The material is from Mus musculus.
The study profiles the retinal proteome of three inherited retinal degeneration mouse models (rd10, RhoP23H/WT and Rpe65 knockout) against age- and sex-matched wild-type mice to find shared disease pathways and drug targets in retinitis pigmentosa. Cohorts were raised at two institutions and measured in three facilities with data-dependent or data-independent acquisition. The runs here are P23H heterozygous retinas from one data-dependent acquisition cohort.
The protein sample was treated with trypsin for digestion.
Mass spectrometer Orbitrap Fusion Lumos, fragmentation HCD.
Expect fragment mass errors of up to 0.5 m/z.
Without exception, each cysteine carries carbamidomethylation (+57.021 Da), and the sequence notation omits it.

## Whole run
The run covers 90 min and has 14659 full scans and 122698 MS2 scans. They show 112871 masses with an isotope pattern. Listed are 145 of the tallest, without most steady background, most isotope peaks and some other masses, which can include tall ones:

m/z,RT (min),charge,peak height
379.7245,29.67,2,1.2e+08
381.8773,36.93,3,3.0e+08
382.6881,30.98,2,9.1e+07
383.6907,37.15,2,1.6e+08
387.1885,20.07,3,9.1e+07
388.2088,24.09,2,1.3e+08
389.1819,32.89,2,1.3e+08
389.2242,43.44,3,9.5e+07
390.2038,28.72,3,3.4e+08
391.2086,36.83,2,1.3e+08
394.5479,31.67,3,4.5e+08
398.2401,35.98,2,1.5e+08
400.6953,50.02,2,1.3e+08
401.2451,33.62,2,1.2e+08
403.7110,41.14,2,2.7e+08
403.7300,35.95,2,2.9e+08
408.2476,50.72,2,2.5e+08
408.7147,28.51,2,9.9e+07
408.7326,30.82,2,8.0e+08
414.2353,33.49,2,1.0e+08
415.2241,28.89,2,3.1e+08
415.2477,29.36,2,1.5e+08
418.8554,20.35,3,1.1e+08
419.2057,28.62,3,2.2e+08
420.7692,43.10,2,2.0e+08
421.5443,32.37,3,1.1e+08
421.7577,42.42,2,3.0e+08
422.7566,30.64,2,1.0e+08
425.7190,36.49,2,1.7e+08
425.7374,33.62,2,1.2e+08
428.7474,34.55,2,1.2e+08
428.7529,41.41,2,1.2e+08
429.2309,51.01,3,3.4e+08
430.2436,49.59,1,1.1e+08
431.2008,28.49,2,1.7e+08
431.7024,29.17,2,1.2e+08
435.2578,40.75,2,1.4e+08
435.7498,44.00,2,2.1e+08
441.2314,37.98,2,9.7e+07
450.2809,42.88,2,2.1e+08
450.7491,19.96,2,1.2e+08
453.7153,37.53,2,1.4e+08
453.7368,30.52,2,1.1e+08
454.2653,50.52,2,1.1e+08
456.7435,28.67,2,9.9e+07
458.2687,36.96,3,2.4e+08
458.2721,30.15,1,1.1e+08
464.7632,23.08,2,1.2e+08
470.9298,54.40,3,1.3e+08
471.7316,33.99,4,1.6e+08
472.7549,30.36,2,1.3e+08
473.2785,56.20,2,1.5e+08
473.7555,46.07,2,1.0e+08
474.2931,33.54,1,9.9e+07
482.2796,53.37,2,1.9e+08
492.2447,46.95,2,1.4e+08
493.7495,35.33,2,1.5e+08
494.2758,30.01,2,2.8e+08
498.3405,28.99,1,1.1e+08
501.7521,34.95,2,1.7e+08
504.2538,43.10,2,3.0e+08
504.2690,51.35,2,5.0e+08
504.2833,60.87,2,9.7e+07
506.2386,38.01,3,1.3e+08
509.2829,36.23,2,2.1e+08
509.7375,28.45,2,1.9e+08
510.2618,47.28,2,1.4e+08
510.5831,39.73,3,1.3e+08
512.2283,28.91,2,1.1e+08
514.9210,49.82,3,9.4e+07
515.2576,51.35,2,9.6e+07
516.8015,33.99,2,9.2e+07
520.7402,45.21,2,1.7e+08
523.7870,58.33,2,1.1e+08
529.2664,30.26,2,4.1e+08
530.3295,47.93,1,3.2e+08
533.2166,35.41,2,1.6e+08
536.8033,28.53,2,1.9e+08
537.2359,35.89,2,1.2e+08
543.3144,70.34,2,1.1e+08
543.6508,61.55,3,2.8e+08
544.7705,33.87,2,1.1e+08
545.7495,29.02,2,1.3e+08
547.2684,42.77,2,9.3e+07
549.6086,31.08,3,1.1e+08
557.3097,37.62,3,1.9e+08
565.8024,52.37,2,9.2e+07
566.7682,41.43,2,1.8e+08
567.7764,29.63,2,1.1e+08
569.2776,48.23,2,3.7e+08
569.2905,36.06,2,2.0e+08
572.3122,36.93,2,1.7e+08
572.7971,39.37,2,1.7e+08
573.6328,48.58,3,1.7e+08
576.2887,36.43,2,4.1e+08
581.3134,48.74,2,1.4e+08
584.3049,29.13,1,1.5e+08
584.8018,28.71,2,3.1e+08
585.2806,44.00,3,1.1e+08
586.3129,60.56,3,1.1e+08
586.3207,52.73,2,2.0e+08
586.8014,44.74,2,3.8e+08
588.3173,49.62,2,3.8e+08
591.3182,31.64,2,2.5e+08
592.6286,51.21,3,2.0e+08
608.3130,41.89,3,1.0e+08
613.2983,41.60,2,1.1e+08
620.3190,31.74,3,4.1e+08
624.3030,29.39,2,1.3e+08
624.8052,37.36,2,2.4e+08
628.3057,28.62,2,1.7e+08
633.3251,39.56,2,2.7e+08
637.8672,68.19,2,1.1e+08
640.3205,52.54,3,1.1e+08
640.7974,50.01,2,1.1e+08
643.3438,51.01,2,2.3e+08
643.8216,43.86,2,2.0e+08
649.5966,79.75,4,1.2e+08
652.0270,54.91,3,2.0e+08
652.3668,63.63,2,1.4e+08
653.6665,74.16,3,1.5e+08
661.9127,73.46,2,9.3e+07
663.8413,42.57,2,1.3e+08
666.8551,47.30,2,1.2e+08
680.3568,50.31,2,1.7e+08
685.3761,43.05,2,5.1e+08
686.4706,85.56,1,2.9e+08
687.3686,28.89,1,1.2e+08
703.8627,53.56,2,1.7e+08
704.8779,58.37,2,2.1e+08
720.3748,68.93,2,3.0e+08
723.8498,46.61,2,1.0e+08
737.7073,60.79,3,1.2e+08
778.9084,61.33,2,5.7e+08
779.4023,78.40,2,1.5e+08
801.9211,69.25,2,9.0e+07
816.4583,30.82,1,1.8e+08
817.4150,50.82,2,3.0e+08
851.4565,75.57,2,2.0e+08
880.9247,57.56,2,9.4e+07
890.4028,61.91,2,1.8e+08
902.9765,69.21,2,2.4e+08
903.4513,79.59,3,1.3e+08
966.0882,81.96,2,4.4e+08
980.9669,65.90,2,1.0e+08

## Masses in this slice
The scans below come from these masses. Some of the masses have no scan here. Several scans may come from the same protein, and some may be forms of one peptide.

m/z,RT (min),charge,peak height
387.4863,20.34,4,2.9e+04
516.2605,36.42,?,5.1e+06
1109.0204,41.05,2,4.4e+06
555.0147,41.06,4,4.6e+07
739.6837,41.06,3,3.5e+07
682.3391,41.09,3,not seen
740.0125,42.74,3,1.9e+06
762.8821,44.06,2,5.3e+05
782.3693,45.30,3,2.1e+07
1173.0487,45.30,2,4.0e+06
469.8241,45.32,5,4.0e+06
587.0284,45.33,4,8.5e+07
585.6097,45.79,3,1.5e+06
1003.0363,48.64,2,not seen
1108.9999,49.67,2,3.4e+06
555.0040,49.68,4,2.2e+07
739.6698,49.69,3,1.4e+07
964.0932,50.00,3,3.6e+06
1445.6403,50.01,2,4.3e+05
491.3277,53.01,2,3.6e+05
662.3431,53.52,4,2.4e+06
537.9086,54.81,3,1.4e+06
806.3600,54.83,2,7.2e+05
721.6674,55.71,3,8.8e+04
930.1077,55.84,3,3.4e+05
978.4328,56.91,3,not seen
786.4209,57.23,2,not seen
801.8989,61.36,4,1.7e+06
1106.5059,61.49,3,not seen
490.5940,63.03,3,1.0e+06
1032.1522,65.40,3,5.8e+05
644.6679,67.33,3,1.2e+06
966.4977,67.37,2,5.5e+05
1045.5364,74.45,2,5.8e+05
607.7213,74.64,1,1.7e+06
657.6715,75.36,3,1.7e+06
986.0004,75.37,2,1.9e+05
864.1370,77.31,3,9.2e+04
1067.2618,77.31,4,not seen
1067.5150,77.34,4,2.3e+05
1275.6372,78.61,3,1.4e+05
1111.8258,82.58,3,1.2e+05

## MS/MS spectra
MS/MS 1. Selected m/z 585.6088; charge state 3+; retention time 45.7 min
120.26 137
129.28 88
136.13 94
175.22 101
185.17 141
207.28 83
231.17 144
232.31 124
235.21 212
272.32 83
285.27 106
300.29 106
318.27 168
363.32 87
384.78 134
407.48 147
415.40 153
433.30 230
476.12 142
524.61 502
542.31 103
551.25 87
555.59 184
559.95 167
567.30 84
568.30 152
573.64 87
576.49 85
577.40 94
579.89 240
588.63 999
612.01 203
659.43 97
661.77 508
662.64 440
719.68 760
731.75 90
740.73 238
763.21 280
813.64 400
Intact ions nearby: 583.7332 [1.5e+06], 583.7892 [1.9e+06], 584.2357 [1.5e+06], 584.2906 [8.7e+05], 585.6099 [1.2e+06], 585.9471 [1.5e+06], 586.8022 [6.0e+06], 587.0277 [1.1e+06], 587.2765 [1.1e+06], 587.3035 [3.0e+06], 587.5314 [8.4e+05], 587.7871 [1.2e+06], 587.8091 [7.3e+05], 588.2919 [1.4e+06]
Best candidate: DN[+0.9840]SDFGAPHPQVQSVR
Confidence: 98%
Not ruled out: nothing close
Protein: Beta-crystallin B2 (Crybb2, P62696)
Ions assigned: 120.26: immonium F | 175.22: y1 | 231.17: b2 | 300.29: b3-H2O | 318.27: b3 | 407.48: y7 2+ | 433.30: b4 | 476.12: y8 2+ | 524.61: y9 2+ | 559.95: y10 2+ | 588.63: y11 2+ or y5 | 661.77: y12 2+ | 719.68: y13 2+ | 763.21: y14 2+ | 813.64: y7

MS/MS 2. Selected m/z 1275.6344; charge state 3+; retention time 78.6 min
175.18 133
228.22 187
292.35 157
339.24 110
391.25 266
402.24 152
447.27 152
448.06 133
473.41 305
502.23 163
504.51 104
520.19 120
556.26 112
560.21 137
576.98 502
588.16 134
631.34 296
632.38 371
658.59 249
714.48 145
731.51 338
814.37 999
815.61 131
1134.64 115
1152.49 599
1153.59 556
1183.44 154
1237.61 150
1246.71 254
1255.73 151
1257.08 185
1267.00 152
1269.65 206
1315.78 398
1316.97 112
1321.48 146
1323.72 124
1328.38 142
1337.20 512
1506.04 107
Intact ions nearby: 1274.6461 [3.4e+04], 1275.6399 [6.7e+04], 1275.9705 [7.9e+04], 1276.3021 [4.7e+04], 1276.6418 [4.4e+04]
Best candidate: QVYQIVKPLNPN[+0.9840]FCFLQCTSAYPLQPEDANLR
Confidence: 40%
Not ruled out: QVYQIVKPLNPNFCFLQ[+0.9840]CTSAYPLQPEDANLR [30%]; QVYQIVKPLN[+0.9840]PNFCFLQCTSAYPLQPEDANLR [5%]
Protein: N-acetylneuraminate-9-phosphate synthase (Nans, Q99J77), if the peptide is right
Ions assigned, taking the likeliest candidate: 175.18: y1 | 228.22: b2 | 391.25: b3 | 402.24: y3 | 473.41: y4 | 502.23: b4-NH3 | 576.98: y10 2+ | 588.16: y5 | 632.38: b5 | 658.59: y11 2+ | 714.48: b6-NH3 | 731.51: b6 | 814.37: y7 | 1134.64: y10-H2O | 1152.49: y10 | 1246.71: b21-H2O 2+ | 1255.73: b21 2+ | 1269.65: parent-H2O 3+ | 1315.78: y11 | 1316.97: y11 M+1 | 1321.48: y22 2+ | 1328.38: b22-H2O 2+ | 1337.20: b22 2+ | 1506.04: b25 2+

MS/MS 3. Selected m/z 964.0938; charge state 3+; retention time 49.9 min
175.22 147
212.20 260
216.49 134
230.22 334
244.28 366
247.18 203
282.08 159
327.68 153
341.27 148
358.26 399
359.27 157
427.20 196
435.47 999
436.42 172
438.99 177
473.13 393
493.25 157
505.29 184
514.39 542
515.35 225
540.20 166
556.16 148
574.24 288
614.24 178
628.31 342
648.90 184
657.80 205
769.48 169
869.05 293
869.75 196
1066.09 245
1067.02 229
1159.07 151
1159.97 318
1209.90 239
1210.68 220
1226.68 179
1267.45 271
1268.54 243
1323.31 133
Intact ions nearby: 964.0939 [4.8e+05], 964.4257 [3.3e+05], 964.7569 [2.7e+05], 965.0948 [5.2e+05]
Best candidate: NDQDTWDYTNPNLSGQGDPGSNPNKR
Confidence: 90%
Not ruled out: nothing close
Protein: Heterogeneous nuclear ribonucleoprotein L (Hnrnpl, Q8R081)
Ions assigned: 175.22: y1 | 212.20: b2-H2O | 230.22: b2 | 341.27: b3-NH3 | 358.26: b3 | 435.47: y8 2+ | 438.99: y13 3+ | 473.13: b4 | 514.39: y4 | 515.35: y4 M+1 | 556.16: b5-H2O | 574.24: b5 | 628.31: y5 | 657.80: y13 2+ | 869.75: y8 | 1066.09: y20 2+ | 1159.07: y21 2+ | 1209.90: y22 2+ | 1226.68: y12 | 1267.45: y23 2+

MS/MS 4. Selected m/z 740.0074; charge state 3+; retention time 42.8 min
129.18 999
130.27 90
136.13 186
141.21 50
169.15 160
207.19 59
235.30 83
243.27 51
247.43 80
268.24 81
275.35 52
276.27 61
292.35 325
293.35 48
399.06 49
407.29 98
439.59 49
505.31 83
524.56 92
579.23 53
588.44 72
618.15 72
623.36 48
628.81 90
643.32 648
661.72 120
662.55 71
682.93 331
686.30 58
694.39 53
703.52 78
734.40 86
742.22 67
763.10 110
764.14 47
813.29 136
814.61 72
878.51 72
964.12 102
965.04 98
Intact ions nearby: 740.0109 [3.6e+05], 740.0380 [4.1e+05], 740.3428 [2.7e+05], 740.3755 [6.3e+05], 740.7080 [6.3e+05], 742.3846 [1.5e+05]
Best candidate: GDYKDN[+0.9840]SDFGAPHPQVQSVR
Confidence: 45%
Not ruled out: nothing close
Protein: Beta-crystallin B2 (Crybb2, P62696), if the peptide is right
Ions assigned: 136.13: immonium Y | 407.29: y7 2+ | 524.56: y9 2+ | 579.23: b5 | 661.72: y12 2+ | 682.93: y18 3+ | 703.52: b13 2+ | 734.40: parent-H2O 3+ | 763.10: y14 2+ | 813.29: y7 | 964.12: b18-H2O 2+

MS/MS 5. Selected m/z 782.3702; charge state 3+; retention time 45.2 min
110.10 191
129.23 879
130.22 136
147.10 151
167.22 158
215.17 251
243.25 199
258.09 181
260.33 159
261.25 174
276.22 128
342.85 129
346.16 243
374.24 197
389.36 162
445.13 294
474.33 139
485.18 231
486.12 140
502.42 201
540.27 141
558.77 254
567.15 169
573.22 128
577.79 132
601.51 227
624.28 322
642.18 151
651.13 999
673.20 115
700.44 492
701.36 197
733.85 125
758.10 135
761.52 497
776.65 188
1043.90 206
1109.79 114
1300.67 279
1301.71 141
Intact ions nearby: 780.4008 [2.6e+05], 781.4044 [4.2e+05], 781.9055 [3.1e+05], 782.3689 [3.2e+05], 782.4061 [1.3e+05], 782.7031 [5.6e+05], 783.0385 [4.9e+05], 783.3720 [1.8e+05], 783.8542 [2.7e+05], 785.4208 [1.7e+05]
Best candidate: KMEIVDDDVPSFHAHGYQEK
Confidence: 99%
Not ruled out: nothing close
Protein: Beta-crystallin B2 (Crybb2, P62696)
Ions assigned: 110.10: immonium H | 129.23: y1-H2O | 243.25: b2-NH3 | 260.33: b2 | 276.22: y2 | 389.36: b3 | 502.42: b4 | 601.51: b5 | 624.28: y5 | 642.18: y11-H2O 2+ or b17-H2O 3+ | 651.13: y11 2+ | 700.44: y12 2+ | 733.85: b19 3+ or y19-H2O 3+ | 758.10: y13 2+ | 761.52: y6 | 776.65: parent-H2O 3+ | 1043.90: y18 2+ | 1300.67: y11 | 1301.71: y11 M+1

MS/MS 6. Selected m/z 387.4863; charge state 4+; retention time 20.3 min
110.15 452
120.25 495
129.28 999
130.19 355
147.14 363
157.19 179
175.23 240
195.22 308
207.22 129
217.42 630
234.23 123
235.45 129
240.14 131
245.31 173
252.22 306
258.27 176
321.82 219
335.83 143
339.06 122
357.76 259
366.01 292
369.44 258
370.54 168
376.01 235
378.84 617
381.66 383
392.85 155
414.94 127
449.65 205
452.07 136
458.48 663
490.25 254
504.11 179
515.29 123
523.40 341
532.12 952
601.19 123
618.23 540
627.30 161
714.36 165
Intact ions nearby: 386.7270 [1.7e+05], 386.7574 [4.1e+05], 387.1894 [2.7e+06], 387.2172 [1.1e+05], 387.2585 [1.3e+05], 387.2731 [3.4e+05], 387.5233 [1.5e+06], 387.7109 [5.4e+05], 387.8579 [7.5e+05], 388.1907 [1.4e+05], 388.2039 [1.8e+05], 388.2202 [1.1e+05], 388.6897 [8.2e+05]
Best candidate: EKVSTAVLSITAKAK isolated at M+1
Confidence: 45%
Not ruled out: nothing close
Protein: 26S proteasome non-ATPase regulatory subunit 1 (Psmd1, Q3TXS7), if the peptide is right
Ions assigned: 147.14: y1 | 240.14: b2-H2O or y7 3+ | 258.27: b2 | 414.94: b8 2+ | 458.48: b9 2+ | 515.29: b10 2+ | 601.19: b12 2+

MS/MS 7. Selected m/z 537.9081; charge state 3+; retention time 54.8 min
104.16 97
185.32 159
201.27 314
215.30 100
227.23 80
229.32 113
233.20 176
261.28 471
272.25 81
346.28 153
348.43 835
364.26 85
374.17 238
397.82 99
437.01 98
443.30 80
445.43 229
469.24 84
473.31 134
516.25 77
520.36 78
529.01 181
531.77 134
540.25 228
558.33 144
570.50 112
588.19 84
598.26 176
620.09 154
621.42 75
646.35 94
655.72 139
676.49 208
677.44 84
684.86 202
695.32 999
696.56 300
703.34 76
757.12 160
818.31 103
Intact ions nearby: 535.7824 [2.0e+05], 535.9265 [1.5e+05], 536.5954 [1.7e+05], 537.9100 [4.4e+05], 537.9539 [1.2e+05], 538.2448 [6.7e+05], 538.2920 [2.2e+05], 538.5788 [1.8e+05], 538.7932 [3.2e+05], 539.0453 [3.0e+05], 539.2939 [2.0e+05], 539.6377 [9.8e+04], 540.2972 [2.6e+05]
Best candidate: MEIVDDDVPSFHAH
Confidence: 99%
Not ruled out: nothing close
Protein: Beta-crystallin B2 (Crybb2, P62696)
Ions assigned: 227.23: y2 | 261.28: b2 | 348.43: y6 2+ | 364.26: y3 | 374.17: b3 | 397.82: y7 2+ | 473.31: b4 | 570.50: y10 2+ | 588.19: b5 | 598.26: y5 | 620.09: y11 2+ | 676.49: y12 2+ | 695.32: y6 | 703.34: b6 | 818.31: b7

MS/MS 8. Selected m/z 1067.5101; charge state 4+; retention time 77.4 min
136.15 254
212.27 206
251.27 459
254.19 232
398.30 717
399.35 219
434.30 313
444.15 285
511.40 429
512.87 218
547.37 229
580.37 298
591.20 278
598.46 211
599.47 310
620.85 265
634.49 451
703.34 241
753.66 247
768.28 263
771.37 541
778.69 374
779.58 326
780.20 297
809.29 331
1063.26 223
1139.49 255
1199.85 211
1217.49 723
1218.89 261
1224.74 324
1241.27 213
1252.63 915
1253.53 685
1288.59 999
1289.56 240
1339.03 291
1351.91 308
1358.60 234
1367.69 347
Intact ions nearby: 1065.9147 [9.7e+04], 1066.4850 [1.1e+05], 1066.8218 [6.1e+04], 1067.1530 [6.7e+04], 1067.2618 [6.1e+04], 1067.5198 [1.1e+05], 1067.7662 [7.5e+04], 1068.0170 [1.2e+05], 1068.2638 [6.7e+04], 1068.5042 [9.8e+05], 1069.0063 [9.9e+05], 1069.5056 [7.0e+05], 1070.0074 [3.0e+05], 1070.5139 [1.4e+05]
Best candidate: IHFISPNIYCCGAGTAADTDMTTQ[+0.9840]LISSNLELHSLTTGR
Confidence: 30%
Not ruled out: IHFISPNIYCCGAGTAADTDMTTQLISSN[+0.9840]LELHSLTTGR [25%]; IHFISPNIYCCGAGTAADTDMTTQLISSNLELHSLTTGR isolated at M+1 [10%]
Protein: Proteasome subunit beta type-7 (Psmb7, P70195), if the peptide is right
Ions assigned, taking the likeliest candidate: 136.15: immonium Y | 251.27: b2 | 398.30: b3 | 399.35: b3 M+1 | 434.30: y4 | 511.40: b4 | 547.37: y5 | 580.37: b5-H2O | 598.46: b5 | 620.85: y11 2+ | 634.49: y6 | 703.34: b11 2+ | 771.37: y7 | 1063.26: parent-H2O 4+ | 1139.49: b21-H2O 2+ | 1217.49: y22 2+ | 1241.27: b34 3+ or b23-NH3 2+ | 1288.59: y24 2+ | 1367.69: y26 2+

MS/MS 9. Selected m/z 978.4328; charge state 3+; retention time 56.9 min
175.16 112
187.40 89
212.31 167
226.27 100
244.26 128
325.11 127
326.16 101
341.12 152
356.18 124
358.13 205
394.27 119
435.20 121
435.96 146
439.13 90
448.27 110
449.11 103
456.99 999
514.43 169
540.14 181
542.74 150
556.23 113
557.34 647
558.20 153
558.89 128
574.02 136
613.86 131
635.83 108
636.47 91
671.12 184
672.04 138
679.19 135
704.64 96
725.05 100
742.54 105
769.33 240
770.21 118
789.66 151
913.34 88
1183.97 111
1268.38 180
Best candidate: NDQDTWDYTNPNLSGQGDPGSNPNK[+43.0058]R
Confidence: 35%
Not ruled out: nothing close
Protein: Heterogeneous nuclear ribonucleoprotein L (Hnrnpl, Q8R081), if the peptide is right
Ions assigned: 175.16: y1 | 341.12: b3-NH3 | 358.13: b3 | 456.99: y8 2+ | 514.43: y9 2+ | 540.14: y4-NH3 | 542.74: y10 2+ | 556.23: b5-H2O | 557.34: y4 | 558.20: y4 M+1 | 574.02: b5 | 671.12: y5 | 679.19: y13 2+ | 789.66: b13 2+

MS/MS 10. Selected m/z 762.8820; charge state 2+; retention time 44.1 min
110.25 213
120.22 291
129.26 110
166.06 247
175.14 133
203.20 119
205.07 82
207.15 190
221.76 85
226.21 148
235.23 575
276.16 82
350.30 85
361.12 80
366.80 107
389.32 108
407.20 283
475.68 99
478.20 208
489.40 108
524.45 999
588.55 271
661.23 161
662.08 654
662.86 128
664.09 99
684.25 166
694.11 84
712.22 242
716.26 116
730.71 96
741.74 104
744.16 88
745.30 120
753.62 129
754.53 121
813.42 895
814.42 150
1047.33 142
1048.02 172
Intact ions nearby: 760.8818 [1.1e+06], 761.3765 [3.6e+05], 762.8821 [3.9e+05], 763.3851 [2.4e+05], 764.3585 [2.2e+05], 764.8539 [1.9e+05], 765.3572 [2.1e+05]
Compared with scan 1, the neutral mass is about 230.06 Da lighter. Recurring here: that scan's y7, y8 2+, y9 2+ and y12 2+. Moved by the same mass: scan 1's b4 to 203.20 (b2 here).
Best candidate: SDFGAPHPQVQSVR
Confidence: 99%
Not ruled out: nothing close
Protein: Beta-crystallin B2 (Crybb2, P62696)
Ions assigned: 110.25: immonium H | 120.22: immonium F | 175.14: y1 or a2 | 203.20: b2 | 350.30: b3 | 361.12: y3 | 389.32: b4-H2O | 407.20: b4 | 475.68: y8 2+ | 478.20: b5 | 489.40: y4 | 524.45: y9 2+ | 588.55: y5 or y11 2+ | 662.08: y12 2+ | 712.22: b7 | 716.26: y6 | 813.42: y7 | 814.42: y7 M+1

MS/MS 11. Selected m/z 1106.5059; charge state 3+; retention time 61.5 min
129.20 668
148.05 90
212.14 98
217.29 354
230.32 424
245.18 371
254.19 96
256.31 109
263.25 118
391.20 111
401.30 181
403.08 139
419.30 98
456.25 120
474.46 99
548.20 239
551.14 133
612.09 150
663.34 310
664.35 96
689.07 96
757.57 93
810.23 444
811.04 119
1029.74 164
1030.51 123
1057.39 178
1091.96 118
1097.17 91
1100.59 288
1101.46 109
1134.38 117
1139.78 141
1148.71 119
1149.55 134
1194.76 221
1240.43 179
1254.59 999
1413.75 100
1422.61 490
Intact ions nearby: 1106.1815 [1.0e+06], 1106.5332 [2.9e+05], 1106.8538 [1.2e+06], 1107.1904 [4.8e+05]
Best candidate: TKPFPWGDGNHTLFHNPHVN[+0.9840]PLPTGYEDE
Confidence: 30%
Not ruled out: TKPFPWGDGNHTLFHN[+0.9840]PHVNPLPTGYEDE [25%]; TKPFPWGDGN[+0.9840]HTLFHNPHVNPLPTGYEDE [25%]
Protein: Cytochrome c oxidase subunit 6A1, mitochondrial (Cox6a1, P43024)
Ions assigned, taking the likeliest candidate: 148.05: y1 | 212.14: b2-H2O | 230.32: b2 | 263.25: y2 | 456.25: b4-H2O | 474.46: b4 | 551.14: b10 2+ | 612.09: y5 | 757.57: b6 | 810.23: y7 | 811.04: y7 M+1 | 1091.96: b19 2+ | 1149.55: b20 2+ | 1254.59: b22 2+ | 1413.75: y25-H2O 2+ | 1422.61: y25 2+

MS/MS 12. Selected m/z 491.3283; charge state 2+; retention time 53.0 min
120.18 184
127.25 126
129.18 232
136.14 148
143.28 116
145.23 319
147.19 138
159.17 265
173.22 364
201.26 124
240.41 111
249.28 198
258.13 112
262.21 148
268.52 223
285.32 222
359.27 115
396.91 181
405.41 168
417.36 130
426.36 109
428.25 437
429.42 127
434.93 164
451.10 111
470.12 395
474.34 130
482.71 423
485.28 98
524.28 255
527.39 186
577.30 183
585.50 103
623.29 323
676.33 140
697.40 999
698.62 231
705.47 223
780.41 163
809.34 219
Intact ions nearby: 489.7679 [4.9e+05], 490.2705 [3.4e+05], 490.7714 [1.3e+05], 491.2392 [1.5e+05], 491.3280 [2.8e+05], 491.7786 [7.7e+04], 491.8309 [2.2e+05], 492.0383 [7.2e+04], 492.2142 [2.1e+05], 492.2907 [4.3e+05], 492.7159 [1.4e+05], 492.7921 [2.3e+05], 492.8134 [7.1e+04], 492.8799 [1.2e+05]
Best candidate: LK[+43.0058]GIVPLAK
Confidence: 90%
Not ruled out: nothing close
Protein: Protein disulfide-isomerase A3 (Pdia3, P27773)
Ions assigned: 129.18: y1-H2O | 147.19: y1 | 285.32: b2 | 428.25: y4 | 429.42: y4 M+1 | 434.93: y8 2+ | 482.71: parent-H2O 2+ | 527.39: y5 | 697.40: y7

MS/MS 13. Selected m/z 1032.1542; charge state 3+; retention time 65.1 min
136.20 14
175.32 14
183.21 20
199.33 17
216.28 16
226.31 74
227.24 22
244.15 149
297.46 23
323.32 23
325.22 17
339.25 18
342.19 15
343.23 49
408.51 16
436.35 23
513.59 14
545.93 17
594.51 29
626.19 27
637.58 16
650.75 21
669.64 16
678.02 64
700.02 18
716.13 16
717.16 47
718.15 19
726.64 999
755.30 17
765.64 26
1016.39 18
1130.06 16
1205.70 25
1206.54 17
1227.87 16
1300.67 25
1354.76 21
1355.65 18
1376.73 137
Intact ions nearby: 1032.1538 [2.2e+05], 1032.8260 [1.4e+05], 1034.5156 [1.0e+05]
Best candidate: ENVPEDSRPSTGYPLPPQIFNECQYR isolated at M+1
Confidence: 20%
Not ruled out: ENVPEDSRPSTGYPLPPQ[+0.9840]IFNECQYR [10%]; ENVPEDSRPSTGYPLPPQIFN[+0.9840]ECQYR [5%]
Protein: Adapter Sh3bgrl (Sh3bgrl, Q9JJU8), if the peptide is right
Ions assigned, taking the likeliest candidate: 244.15: b2 | 343.23: b3 | 626.19: y4 | 678.02: y10 2+ | 717.16: b13 2+ | 726.64: y11 2+ | 765.64: b14 2+ | 1205.70: y20 2+ | 1354.76: y10 | 1355.65: y10 M+1

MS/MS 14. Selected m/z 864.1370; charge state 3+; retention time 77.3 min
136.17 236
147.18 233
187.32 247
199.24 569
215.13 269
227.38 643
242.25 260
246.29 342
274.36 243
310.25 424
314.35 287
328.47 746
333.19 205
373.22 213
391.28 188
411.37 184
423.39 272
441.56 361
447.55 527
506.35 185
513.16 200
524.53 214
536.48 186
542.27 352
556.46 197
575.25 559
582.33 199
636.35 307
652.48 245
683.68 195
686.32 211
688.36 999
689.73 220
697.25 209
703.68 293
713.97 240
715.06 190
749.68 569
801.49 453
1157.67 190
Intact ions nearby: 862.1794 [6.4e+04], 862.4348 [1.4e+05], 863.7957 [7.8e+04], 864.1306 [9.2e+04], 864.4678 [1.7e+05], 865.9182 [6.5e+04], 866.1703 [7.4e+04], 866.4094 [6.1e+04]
Best candidate: IITITGTQDQIQNAQYLLQNSVK isolated at M+1
Confidence: 90%
Not ruled out: nothing close
Protein: Heterogeneous nuclear ribonucleoprotein K (Hnrnpk, P61979)
Ions assigned: 136.17: immonium Y | 147.18: y1 | 199.24: a2 | 227.38: b2 | 246.29: y2 | 310.25: b3-H2O | 328.47: b3 | 333.19: y3 | 423.39: b4-H2O | 441.56: b4 | 447.55: y4 | 524.53: b5-H2O | 536.48: b10 2+ | 542.27: b5 | 575.25: y5 | 582.33: y10 2+ or b6-NH3 | 688.36: y6 | 703.68: y12 2+ | 713.97: b13 2+ | 749.68: b14 2+ | 801.49: y7

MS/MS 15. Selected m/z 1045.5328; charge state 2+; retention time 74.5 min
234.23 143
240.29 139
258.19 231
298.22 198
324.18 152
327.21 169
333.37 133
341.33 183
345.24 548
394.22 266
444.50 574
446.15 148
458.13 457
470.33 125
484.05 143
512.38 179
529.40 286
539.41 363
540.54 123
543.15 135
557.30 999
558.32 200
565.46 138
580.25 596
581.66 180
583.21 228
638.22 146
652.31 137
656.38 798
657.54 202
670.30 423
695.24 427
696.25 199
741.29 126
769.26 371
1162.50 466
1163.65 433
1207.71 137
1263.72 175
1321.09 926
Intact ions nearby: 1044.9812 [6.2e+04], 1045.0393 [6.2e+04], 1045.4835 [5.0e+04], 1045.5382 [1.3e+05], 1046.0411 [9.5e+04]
Best candidate: VSEQIVIGTPGTVLDWCSK isolated at M+1
Confidence: 90%
Not ruled out: nothing close
Protein: ATP-dependent RNA helicase DDX19A (Ddx19a, Q61655)
Ions assigned: 234.23: y2 | 298.22: b3-H2O | 394.22: y3 | 444.50: b4 | 529.40: a5 | 539.41: b5-H2O | 540.54: b5-H2O M+1 | 557.30: b5 | 558.32: b5 M+1 | 580.25: y4 | 581.66: y10 2+ | 638.22: b6-H2O | 656.38: b6 | 657.54: b6 M+1 | 695.24: y5 | 696.25: y5 M+1 | 769.26: b7 | 1162.50: y10 | 1163.65: y10 M+1 | 1263.72: y11 or b13-H2O

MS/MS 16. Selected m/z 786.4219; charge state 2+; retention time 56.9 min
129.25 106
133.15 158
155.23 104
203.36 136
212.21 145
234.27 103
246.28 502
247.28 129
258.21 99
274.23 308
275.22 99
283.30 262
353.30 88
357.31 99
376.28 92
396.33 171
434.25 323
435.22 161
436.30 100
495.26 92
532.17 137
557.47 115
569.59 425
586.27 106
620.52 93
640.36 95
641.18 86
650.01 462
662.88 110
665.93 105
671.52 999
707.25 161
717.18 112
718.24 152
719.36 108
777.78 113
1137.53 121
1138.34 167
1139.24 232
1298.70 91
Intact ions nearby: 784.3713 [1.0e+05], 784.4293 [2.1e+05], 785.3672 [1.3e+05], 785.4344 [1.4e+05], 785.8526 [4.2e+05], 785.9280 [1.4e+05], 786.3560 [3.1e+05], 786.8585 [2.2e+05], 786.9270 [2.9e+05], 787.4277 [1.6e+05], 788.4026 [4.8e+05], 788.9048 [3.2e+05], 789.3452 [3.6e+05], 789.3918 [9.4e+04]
Best candidate: VMPNAIVQSVGVSGGR isolated at M+1
Confidence: 20%
Not ruled out: VMPNAIVQ[+0.9840]SVGVSGGR [10%]
Protein: Apoptosis-inducing factor 1, mitochondrial (Aifm1, Q9Z0X1), if the peptide is right
Ions assigned, taking the likeliest candidate: 376.28: y4 | 495.26: b5-H2O | 532.17: y6 | 707.25: b7-H2O | 718.24: y8

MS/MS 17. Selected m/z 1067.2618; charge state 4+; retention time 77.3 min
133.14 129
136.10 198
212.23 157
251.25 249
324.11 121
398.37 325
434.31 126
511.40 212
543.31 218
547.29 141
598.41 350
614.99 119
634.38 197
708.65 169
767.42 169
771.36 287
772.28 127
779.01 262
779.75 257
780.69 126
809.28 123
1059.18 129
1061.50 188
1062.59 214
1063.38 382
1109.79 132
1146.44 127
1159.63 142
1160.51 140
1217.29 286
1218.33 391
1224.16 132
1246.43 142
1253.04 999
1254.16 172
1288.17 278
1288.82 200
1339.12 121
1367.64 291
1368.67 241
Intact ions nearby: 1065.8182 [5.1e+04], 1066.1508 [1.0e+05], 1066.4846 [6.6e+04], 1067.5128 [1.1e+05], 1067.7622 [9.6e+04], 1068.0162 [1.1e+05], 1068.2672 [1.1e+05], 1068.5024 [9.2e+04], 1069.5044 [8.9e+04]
Best candidate: IHFISPNIYCCGAGTAADTDMTTQLISSNLELHSLTTGR
Confidence: 90%
Not ruled out: nothing close
Protein: Proteasome subunit beta type-7 (Psmb7, P70195)
Ions assigned: 136.10: immonium Y | 251.25: b2 | 398.37: b3 | 434.31: y4 | 511.40: b4 | 543.31: b9 2+ | 547.29: y5 | 598.41: b5 | 634.38: y6 | 767.42: b13 2+ | 771.36: y7 | 772.28: y7 M+1 | 1061.50: y30 3+ | 1159.63: y21 2+ | 1217.29: y22 2+ | 1253.04: y23 2+ or y35 3+ | 1288.17: y24 2+ | 1367.64: y26 2+

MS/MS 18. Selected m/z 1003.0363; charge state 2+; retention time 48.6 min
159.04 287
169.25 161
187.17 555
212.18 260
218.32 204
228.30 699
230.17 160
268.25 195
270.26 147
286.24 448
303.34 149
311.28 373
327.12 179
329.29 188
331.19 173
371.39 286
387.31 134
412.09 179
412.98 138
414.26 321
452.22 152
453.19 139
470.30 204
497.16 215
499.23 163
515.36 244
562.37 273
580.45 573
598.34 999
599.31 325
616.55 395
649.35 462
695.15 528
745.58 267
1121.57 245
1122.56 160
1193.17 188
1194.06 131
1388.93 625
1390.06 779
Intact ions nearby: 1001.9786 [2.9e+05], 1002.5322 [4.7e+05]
Best candidate: SVVQTTPVAGSQSLSSGTVAK isolated at M+1
Confidence: 90%
Not ruled out: nothing close
Protein: Serine/arginine repetitive matrix protein 2 (Srrm2, Q8BTI8)
Ions assigned: 159.04: a2 | 169.25: b2-H2O | 187.17: b2 | 218.32: y2 | 268.25: b3-H2O | 286.24: b3 | 414.26: b4 | 515.36: b5 | 562.37: y6 | 598.34: b6-H2O | 599.31: b6-H2O M+1 | 616.55: b6 | 649.35: y7 | 695.15: y15 2+ | 745.58: y16 2+ | 1121.57: y12 | 1122.56: y12 M+1 | 1388.93: y15

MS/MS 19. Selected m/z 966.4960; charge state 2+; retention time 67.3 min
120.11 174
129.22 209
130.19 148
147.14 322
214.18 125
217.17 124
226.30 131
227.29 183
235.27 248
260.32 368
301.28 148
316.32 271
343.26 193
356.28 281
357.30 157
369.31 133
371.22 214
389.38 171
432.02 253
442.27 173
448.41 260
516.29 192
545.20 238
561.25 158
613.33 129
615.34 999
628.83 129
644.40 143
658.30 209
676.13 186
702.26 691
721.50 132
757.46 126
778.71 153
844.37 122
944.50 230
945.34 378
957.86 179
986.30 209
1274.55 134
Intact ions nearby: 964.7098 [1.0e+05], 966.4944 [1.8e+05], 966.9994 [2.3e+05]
Best candidate: FSVNLDVK[+43.0058]HFSPEELK
Confidence: 90%
Not ruled out: nothing close
Protein: Alpha-crystallin B chain (Cryab, P23927)
Ions assigned: 129.22: y1-H2O | 147.14: y1 | 217.17: b2-H2O | 235.27: b2 | 260.32: y2 | 316.32: b3-H2O | 371.22: y3-H2O | 389.38: y3 | 448.41: b4 | 561.25: b5 | 615.34: y5 | 628.83: y10 2+ | 658.30: b6-H2O | 676.13: b6 | 702.26: y6 | 757.46: b7-H2O | 986.30: y8

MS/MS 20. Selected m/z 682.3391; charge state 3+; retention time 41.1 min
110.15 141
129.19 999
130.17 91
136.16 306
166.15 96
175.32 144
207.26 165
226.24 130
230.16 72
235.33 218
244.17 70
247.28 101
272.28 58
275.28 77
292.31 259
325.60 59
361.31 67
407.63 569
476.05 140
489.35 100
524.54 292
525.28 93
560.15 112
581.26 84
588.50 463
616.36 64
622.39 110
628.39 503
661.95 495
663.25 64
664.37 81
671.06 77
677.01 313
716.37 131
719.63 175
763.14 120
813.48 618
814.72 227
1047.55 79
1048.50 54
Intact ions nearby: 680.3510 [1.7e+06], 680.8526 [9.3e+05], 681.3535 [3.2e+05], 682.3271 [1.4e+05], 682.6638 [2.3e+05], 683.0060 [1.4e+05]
Against scan 10, this peptide measures about 520.25 Da heavier. The peaks in common include that scan's y3, y4, y6, y7, y8 2+, y9 2+ and y12 2+.
Best candidate: YKDNSDFGAPHPQVQSVR
Confidence: 99%
Not ruled out: nothing close
Protein: Beta-crystallin B2 (Crybb2, P62696)
Ions assigned: 110.15: immonium H | 136.16: immonium Y | 175.32: y1 | 275.28: b2-NH3 | 292.31: b2 | 361.31: y3 | 407.63: y7 2+ | 476.05: y8 2+ | 489.35: y4 | 524.54: y9 2+ | 560.15: y10 2+ | 588.50: y5 | 628.39: y17 3+ | 661.95: y12 2+ | 716.37: y6 | 719.63: y13 2+ | 763.14: y14 2+ | 813.48: y7 | 1047.55: y9 | 1048.50: y9 M+1

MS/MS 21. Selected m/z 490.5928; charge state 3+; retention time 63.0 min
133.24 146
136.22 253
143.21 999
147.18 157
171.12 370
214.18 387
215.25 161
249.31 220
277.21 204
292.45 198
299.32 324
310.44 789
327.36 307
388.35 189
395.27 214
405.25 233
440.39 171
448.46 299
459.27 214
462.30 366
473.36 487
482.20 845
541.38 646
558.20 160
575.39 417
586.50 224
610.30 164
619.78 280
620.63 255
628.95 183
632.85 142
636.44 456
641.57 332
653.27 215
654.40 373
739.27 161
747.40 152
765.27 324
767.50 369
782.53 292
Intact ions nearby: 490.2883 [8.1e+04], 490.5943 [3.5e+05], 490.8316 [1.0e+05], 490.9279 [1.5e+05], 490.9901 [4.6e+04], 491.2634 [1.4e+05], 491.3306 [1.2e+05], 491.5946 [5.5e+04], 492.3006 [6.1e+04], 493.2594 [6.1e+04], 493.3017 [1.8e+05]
Best candidate: GLQYLLEK[+43.0058]GDYK
Confidence: 90%
Not ruled out: nothing close
Protein: Beta-crystallin B2 (Crybb2, P62696)
Ions assigned: 136.22: immonium Y | 143.21: a2 | 147.18: y1 | 171.12: b2 | 299.32: b3 | 310.44: y2 | 327.36: y5 2+ | 448.46: y7 2+ | 462.30: b4 | 482.20: y4 | 575.39: b5 | 586.50: y9 2+ | 653.27: y5 | 782.53: y6

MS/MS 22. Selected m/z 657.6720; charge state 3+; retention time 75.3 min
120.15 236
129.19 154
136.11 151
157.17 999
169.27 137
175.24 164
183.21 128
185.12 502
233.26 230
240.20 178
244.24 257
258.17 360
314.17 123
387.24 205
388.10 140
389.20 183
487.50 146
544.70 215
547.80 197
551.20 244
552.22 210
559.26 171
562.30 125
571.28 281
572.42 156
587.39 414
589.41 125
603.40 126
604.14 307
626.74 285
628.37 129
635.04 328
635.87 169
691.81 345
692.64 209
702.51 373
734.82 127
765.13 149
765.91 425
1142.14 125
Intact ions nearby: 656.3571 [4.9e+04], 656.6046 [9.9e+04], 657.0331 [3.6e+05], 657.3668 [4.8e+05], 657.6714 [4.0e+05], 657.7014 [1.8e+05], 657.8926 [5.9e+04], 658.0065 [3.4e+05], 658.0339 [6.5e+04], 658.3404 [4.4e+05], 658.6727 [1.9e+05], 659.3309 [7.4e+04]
Best candidate: ALEQFLQEYFDGNLKR
Confidence: 99%
Not ruled out: nothing close
Protein: Protein disulfide-isomerase A3 (Pdia3, P27773)
Ions assigned: 120.15: immonium F | 136.11: immonium Y | 157.17: y1-H2O or a2 | 175.24: y1 | 185.12: b2 | 314.17: b3 | 571.28: y9 2+ or b5-H2O | 587.39: y5 | 589.41: b5 | 691.81: y11 2+ | 702.51: y6 or b6

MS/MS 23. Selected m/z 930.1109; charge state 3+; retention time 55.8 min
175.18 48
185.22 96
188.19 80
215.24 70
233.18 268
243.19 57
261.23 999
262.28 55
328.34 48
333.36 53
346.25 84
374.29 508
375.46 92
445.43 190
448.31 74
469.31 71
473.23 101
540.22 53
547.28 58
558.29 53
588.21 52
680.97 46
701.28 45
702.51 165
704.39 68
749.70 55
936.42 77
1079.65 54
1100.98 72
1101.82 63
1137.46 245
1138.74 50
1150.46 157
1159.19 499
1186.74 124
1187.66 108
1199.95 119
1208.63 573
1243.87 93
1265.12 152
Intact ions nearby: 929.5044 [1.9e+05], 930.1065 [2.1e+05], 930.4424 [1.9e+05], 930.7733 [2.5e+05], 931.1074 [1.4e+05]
Best candidate: no reliable match

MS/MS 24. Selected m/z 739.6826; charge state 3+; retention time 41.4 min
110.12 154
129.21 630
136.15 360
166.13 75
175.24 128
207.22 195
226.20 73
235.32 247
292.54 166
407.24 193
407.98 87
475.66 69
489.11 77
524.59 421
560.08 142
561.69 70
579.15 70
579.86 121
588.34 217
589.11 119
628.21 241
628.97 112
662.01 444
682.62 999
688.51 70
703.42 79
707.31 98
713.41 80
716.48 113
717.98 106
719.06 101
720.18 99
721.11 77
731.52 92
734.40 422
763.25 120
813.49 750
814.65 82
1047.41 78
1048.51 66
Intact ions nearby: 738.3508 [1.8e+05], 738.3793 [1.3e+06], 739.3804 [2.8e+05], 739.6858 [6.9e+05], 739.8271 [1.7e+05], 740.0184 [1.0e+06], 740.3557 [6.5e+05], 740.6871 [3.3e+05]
Compared with scan 20, this peptide measures about 172.03 Da heavier. The peaks in common include scan 20's y7, y7 2+, y8 2+, y9, y9 2+, y10 2+, y12 2+ and y17 3+.
Best candidate: GDYKDNSDFGAPHPQVQSVR
Confidence: 99%
Not ruled out: nothing close
Protein: Beta-crystallin B2 (Crybb2, P62696)
Ions assigned: 110.12: immonium H | 136.15: immonium Y | 175.24: y1 | 407.24: y7 2+ | 475.66: y8 2+ | 489.11: y4 | 524.59: y9 2+ | 560.08: y10 2+ | 579.15: b5 | 588.34: y5 | 628.21: y17 3+ | 662.01: y12 2+ | 682.62: y18 3+ | 716.48: y6 | 763.25: y14 2+ or b7-NH3 | 813.49: y7 | 814.65: y7 M+1 | 1047.41: y9

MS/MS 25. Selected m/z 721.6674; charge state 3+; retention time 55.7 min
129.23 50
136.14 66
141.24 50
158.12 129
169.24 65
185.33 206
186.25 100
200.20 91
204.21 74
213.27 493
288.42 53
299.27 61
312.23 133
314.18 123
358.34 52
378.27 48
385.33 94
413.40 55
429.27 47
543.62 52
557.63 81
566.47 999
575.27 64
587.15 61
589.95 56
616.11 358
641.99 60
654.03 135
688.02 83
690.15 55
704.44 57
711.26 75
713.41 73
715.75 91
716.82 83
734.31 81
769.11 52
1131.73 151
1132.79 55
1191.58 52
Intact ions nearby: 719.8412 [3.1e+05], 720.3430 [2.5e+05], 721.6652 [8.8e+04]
Best candidate: NAQAIEDMVGYAQETQHEK isolated at M+1
Confidence: 60%
Not ruled out: NAQAIEDMVGYAQ[+0.9840]ETQHEK [10%]; NAQAIEDMVGYAQETQ[+0.9840]HEK [5%]
Protein: 26S proteasome non-ATPase regulatory subunit 1 (Psmd1, Q3TXS7), if the peptide is right
Ions assigned, taking the likeliest candidate: 129.23: y1-H2O | 136.14: immonium Y | 158.12: a2 | 169.24: b2-NH3 | 314.18: b3 | 385.33: b4 | 413.40: y3 | 711.26: y12 2+ | 715.75: parent-H2O 3+

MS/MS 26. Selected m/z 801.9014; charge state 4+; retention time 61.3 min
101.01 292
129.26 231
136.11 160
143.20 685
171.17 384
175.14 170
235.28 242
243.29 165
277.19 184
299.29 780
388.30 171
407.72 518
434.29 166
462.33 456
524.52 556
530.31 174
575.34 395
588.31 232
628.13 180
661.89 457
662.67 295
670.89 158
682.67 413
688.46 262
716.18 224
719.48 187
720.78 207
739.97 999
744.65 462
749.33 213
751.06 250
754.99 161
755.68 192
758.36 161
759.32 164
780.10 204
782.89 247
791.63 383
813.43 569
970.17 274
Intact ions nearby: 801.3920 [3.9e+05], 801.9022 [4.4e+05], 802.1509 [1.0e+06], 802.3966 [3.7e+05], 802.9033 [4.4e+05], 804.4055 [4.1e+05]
Best candidate: GLQYLLEK[+43.0058]GDYKDNSDFGAPHPQVQSVR
Confidence: 50%
Not ruled out: GLQYLLEKGDYK[+43.0058]DNSDFGAPHPQVQSVR [30%]
Protein: Beta-crystallin B2 (Crybb2, P62696), if the peptide is right
Ions assigned, taking the likeliest candidate: 136.11: immonium Y | 143.20: a2 | 171.17: b2 | 175.14: y1 | 299.29: b3 | 434.29: a4 | 462.33: b4 | 524.52: y9 2+ | 575.34: b5 | 588.31: y5 | 628.13: y17 3+ | 661.89: y12 2+ | 682.67: y18 3+ | 688.46: b6 | 719.48: y13 2+ | 739.97: y20 3+ | 813.43: y7

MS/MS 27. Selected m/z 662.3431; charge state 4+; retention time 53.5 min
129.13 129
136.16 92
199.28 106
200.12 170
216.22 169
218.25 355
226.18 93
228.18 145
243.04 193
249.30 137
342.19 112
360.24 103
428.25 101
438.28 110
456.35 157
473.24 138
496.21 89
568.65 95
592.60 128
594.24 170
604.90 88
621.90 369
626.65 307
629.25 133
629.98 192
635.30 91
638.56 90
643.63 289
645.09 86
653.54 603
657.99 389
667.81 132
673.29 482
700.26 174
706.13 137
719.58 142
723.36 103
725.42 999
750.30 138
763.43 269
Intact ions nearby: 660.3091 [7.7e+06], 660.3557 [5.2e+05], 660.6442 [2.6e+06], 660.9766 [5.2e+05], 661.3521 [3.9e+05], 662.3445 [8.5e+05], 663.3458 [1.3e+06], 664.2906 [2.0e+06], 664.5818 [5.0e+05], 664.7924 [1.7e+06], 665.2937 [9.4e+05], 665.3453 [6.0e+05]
Best candidate: GSTNLGVNQAGFTLHSAVYAARPDAK isolated at M+1
Confidence: 35%
Not ruled out: nothing close
Protein: Alpha-adducin (Add1, Q9QYC0), if the peptide is right
Ions assigned: 129.13: y1-H2O | 136.16: immonium Y | 200.12: y2-H2O | 218.25: y2 | 342.19: b4-H2O | 360.24: b4 | 473.24: b5 | 592.60: y17 3+ | 629.25: b7 | 635.30: y18 3+ | 643.63: y12 2+ | 673.29: y19 3+ | 700.26: y13 2+ or y20-H2O 3+ | 725.42: y21 3+ or b8-H2O | 750.30: y14 2+

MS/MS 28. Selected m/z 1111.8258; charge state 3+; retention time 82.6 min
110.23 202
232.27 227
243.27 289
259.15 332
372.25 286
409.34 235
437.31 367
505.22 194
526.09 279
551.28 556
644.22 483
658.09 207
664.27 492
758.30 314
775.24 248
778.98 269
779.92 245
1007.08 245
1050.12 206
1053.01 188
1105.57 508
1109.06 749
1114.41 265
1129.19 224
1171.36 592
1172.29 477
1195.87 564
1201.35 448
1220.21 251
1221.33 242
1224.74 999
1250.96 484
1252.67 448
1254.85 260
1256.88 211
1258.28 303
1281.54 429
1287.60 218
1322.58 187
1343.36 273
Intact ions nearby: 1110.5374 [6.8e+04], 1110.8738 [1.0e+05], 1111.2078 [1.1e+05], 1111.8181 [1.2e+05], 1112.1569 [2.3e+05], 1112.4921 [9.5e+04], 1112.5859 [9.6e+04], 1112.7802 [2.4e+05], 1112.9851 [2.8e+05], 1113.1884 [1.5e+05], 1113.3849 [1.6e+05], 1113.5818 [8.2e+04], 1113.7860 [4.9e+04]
Best candidate: EELETCMVNQSPGCPDYSILSFMGAFHGR isolated at M+1
Confidence: 75%
Not ruled out: EELETCMVNQ[+0.9840]SPGCPDYSILSFMGAFHGR [10%]
Protein: 4-aminobutyrate aminotransferase, mitochondrial (Abat, P61922), if the peptide is right
Ions assigned, taking the likeliest candidate: 110.23: immonium H | 232.27: y2 | 259.15: b2 | 372.25: b3 | 505.22: y9 2+ | 644.22: y6 | 775.24: y7 or y21-H2O 3+ | 1050.12: y19 2+ | 1114.41: y20 2+ | 1171.36: y21 2+ | 1322.58: y12

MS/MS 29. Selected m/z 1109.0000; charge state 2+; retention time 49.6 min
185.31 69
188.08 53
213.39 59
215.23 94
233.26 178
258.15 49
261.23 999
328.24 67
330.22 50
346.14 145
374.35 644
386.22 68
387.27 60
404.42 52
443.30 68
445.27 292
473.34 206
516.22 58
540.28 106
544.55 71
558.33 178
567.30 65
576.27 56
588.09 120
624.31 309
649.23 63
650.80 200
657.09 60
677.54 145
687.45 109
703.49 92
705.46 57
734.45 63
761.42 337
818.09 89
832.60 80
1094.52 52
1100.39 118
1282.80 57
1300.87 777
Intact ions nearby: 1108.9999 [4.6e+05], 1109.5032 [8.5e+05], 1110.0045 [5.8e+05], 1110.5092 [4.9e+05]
Relative to scan 5, this peptide measures about 128.10 Da lighter. Shared peaks include scan 5's y5, y6, y11 and y11 2+. Shifted by that mass: that scan's b3 to 261.23 (b2 here), b4 to 374.35 (b3 here), b5 to 473.34 (b4 here).
Best candidate: MEIVDDDVPSFHAHGYQEK
Confidence: 99%
Not ruled out: nothing close
Protein: Beta-crystallin B2 (Crybb2, P62696)
Ions assigned: 233.26: a2 | 258.15: y2-H2O | 261.23: b2 | 346.14: a3 | 374.35: b3 | 386.22: y3-H2O | 404.42: y3 | 445.27: a4 | 473.34: b4 | 567.30: y4 | 588.09: b5 | 624.31: y5 | 650.80: y11 2+ | 703.49: b6 | 761.42: y6 | 832.60: y7 | 1100.39: parent-H2O 2+ | 1282.80: y11-H2O | 1300.87: y11

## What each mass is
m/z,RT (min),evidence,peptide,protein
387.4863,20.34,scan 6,EKVSTAVLSITAKAK isolated at M+1 (only a guess),"Psmd1, if the peptide is right"
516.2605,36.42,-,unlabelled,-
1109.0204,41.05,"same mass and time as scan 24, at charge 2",GDYKDNSDFGAPHPQVQSVR,Crybb2
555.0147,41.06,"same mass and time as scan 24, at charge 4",GDYKDNSDFGAPHPQVQSVR,Crybb2
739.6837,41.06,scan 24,GDYKDNSDFGAPHPQVQSVR,Crybb2
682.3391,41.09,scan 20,YKDNSDFGAPHPQVQSVR,Crybb2
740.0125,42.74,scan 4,GDYKDN[+0.9840]SDFGAPHPQVQSVR (only a guess),"Crybb2, if the peptide is right"
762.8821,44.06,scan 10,SDFGAPHPQVQSVR,Crybb2
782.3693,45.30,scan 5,KMEIVDDDVPSFHAHGYQEK,Crybb2
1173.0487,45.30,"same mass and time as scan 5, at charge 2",KMEIVDDDVPSFHAHGYQEK,Crybb2
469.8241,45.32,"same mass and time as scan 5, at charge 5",KMEIVDDDVPSFHAHGYQEK,Crybb2
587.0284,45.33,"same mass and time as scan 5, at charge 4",KMEIVDDDVPSFHAHGYQEK,Crybb2
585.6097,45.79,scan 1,DN[+0.9840]SDFGAPHPQVQSVR,Crybb2
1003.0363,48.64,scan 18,SVVQTTPVAGSQSLSSGTVAK isolated at M+1,Srrm2
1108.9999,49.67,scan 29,MEIVDDDVPSFHAHGYQEK,Crybb2
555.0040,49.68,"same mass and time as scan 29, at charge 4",MEIVDDDVPSFHAHGYQEK,Crybb2
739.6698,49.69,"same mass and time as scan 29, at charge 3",MEIVDDDVPSFHAHGYQEK,Crybb2
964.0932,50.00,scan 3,NDQDTWDYTNPNLSGQGDPGSNPNKR,Hnrnpl
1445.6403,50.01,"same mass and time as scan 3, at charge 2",NDQDTWDYTNPNLSGQGDPGSNPNKR,Hnrnpl
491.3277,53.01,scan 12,LK[+43.0058]GIVPLAK,Pdia3
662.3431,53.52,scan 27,GSTNLGVNQAGFTLHSAVYAARPDAK isolated at M+1 (only a guess),"Add1, if the peptide is right"
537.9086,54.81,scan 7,MEIVDDDVPSFHAH,Crybb2
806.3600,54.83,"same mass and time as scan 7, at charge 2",MEIVDDDVPSFHAH,Crybb2
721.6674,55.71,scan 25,NAQAIEDMVGYAQETQHEK isolated at M+1 (uncertain),"Psmd1, if the peptide is right"
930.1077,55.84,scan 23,unlabelled,-
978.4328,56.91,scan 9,NDQDTWDYTNPNLSGQGDPGSNPNK[+43.0058]R (only a guess),"Hnrnpl, if the peptide is right"
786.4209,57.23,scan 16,VMPNAIVQSVGVSGGR isolated at M+1 (only a guess),"Aifm1, if the peptide is right"
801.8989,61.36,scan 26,GLQYLLEK[+43.0058]GDYKDNSDFGAPHPQVQSVR (only a guess),"Crybb2, if the peptide is right"
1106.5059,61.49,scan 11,TKPFPWGDGNHTLFHNPHVN[+0.9840]PLPTGYEDE (site uncertain),Cox6a1
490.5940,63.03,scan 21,GLQYLLEK[+43.0058]GDYK,Crybb2
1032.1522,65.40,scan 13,ENVPEDSRPSTGYPLPPQIFNECQYR isolated at M+1 (only a guess),"Sh3bgrl, if the peptide is right"
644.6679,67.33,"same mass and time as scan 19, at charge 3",FSVNLDVK[+43.0058]HFSPEELK,Cryab
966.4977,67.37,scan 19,FSVNLDVK[+43.0058]HFSPEELK,Cryab
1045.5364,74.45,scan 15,VSEQIVIGTPGTVLDWCSK isolated at M+1,Ddx19a
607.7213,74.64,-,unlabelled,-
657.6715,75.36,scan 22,ALEQFLQEYFDGNLKR,Pdia3
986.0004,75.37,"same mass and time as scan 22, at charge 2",ALEQFLQEYFDGNLKR,Pdia3
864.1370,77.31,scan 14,IITITGTQDQIQNAQYLLQNSVK isolated at M+1,Hnrnpk
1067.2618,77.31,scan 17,IHFISPNIYCCGAGTAADTDMTTQLISSNLELHSLTTGR,Psmb7
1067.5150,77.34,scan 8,IHFISPNIYCCGAGTAADTDMTTQ[+0.9840]LISSNLELHSLTTGR (only a guess),"Psmb7, if the peptide is right"
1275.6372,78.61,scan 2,QVYQIVKPLNPN[+0.9840]FCFLQCTSAYPLQPEDANLR (only a guess),"Nans, if the peptide is right"
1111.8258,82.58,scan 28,EELETCMVNQSPGCPDYSILSFMGAFHGR isolated at M+1 (uncertain),"Abat, if the peptide is right"

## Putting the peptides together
- Scans 1, 5, 7, 10, 20, 21, 24 and 29: 8 peptides of Beta-crystallin B2 (Crybb2, P62696). These scans cover residues 121-140 and 161-188 of its 205 residues. Scans 4 and 26 may belong here too.
- Scans 12 and 22: 2 peptides of Protein disulfide-isomerase A3 (Pdia3, P27773). These scans cover residues 74-82 and 348-363 of its 505 residues.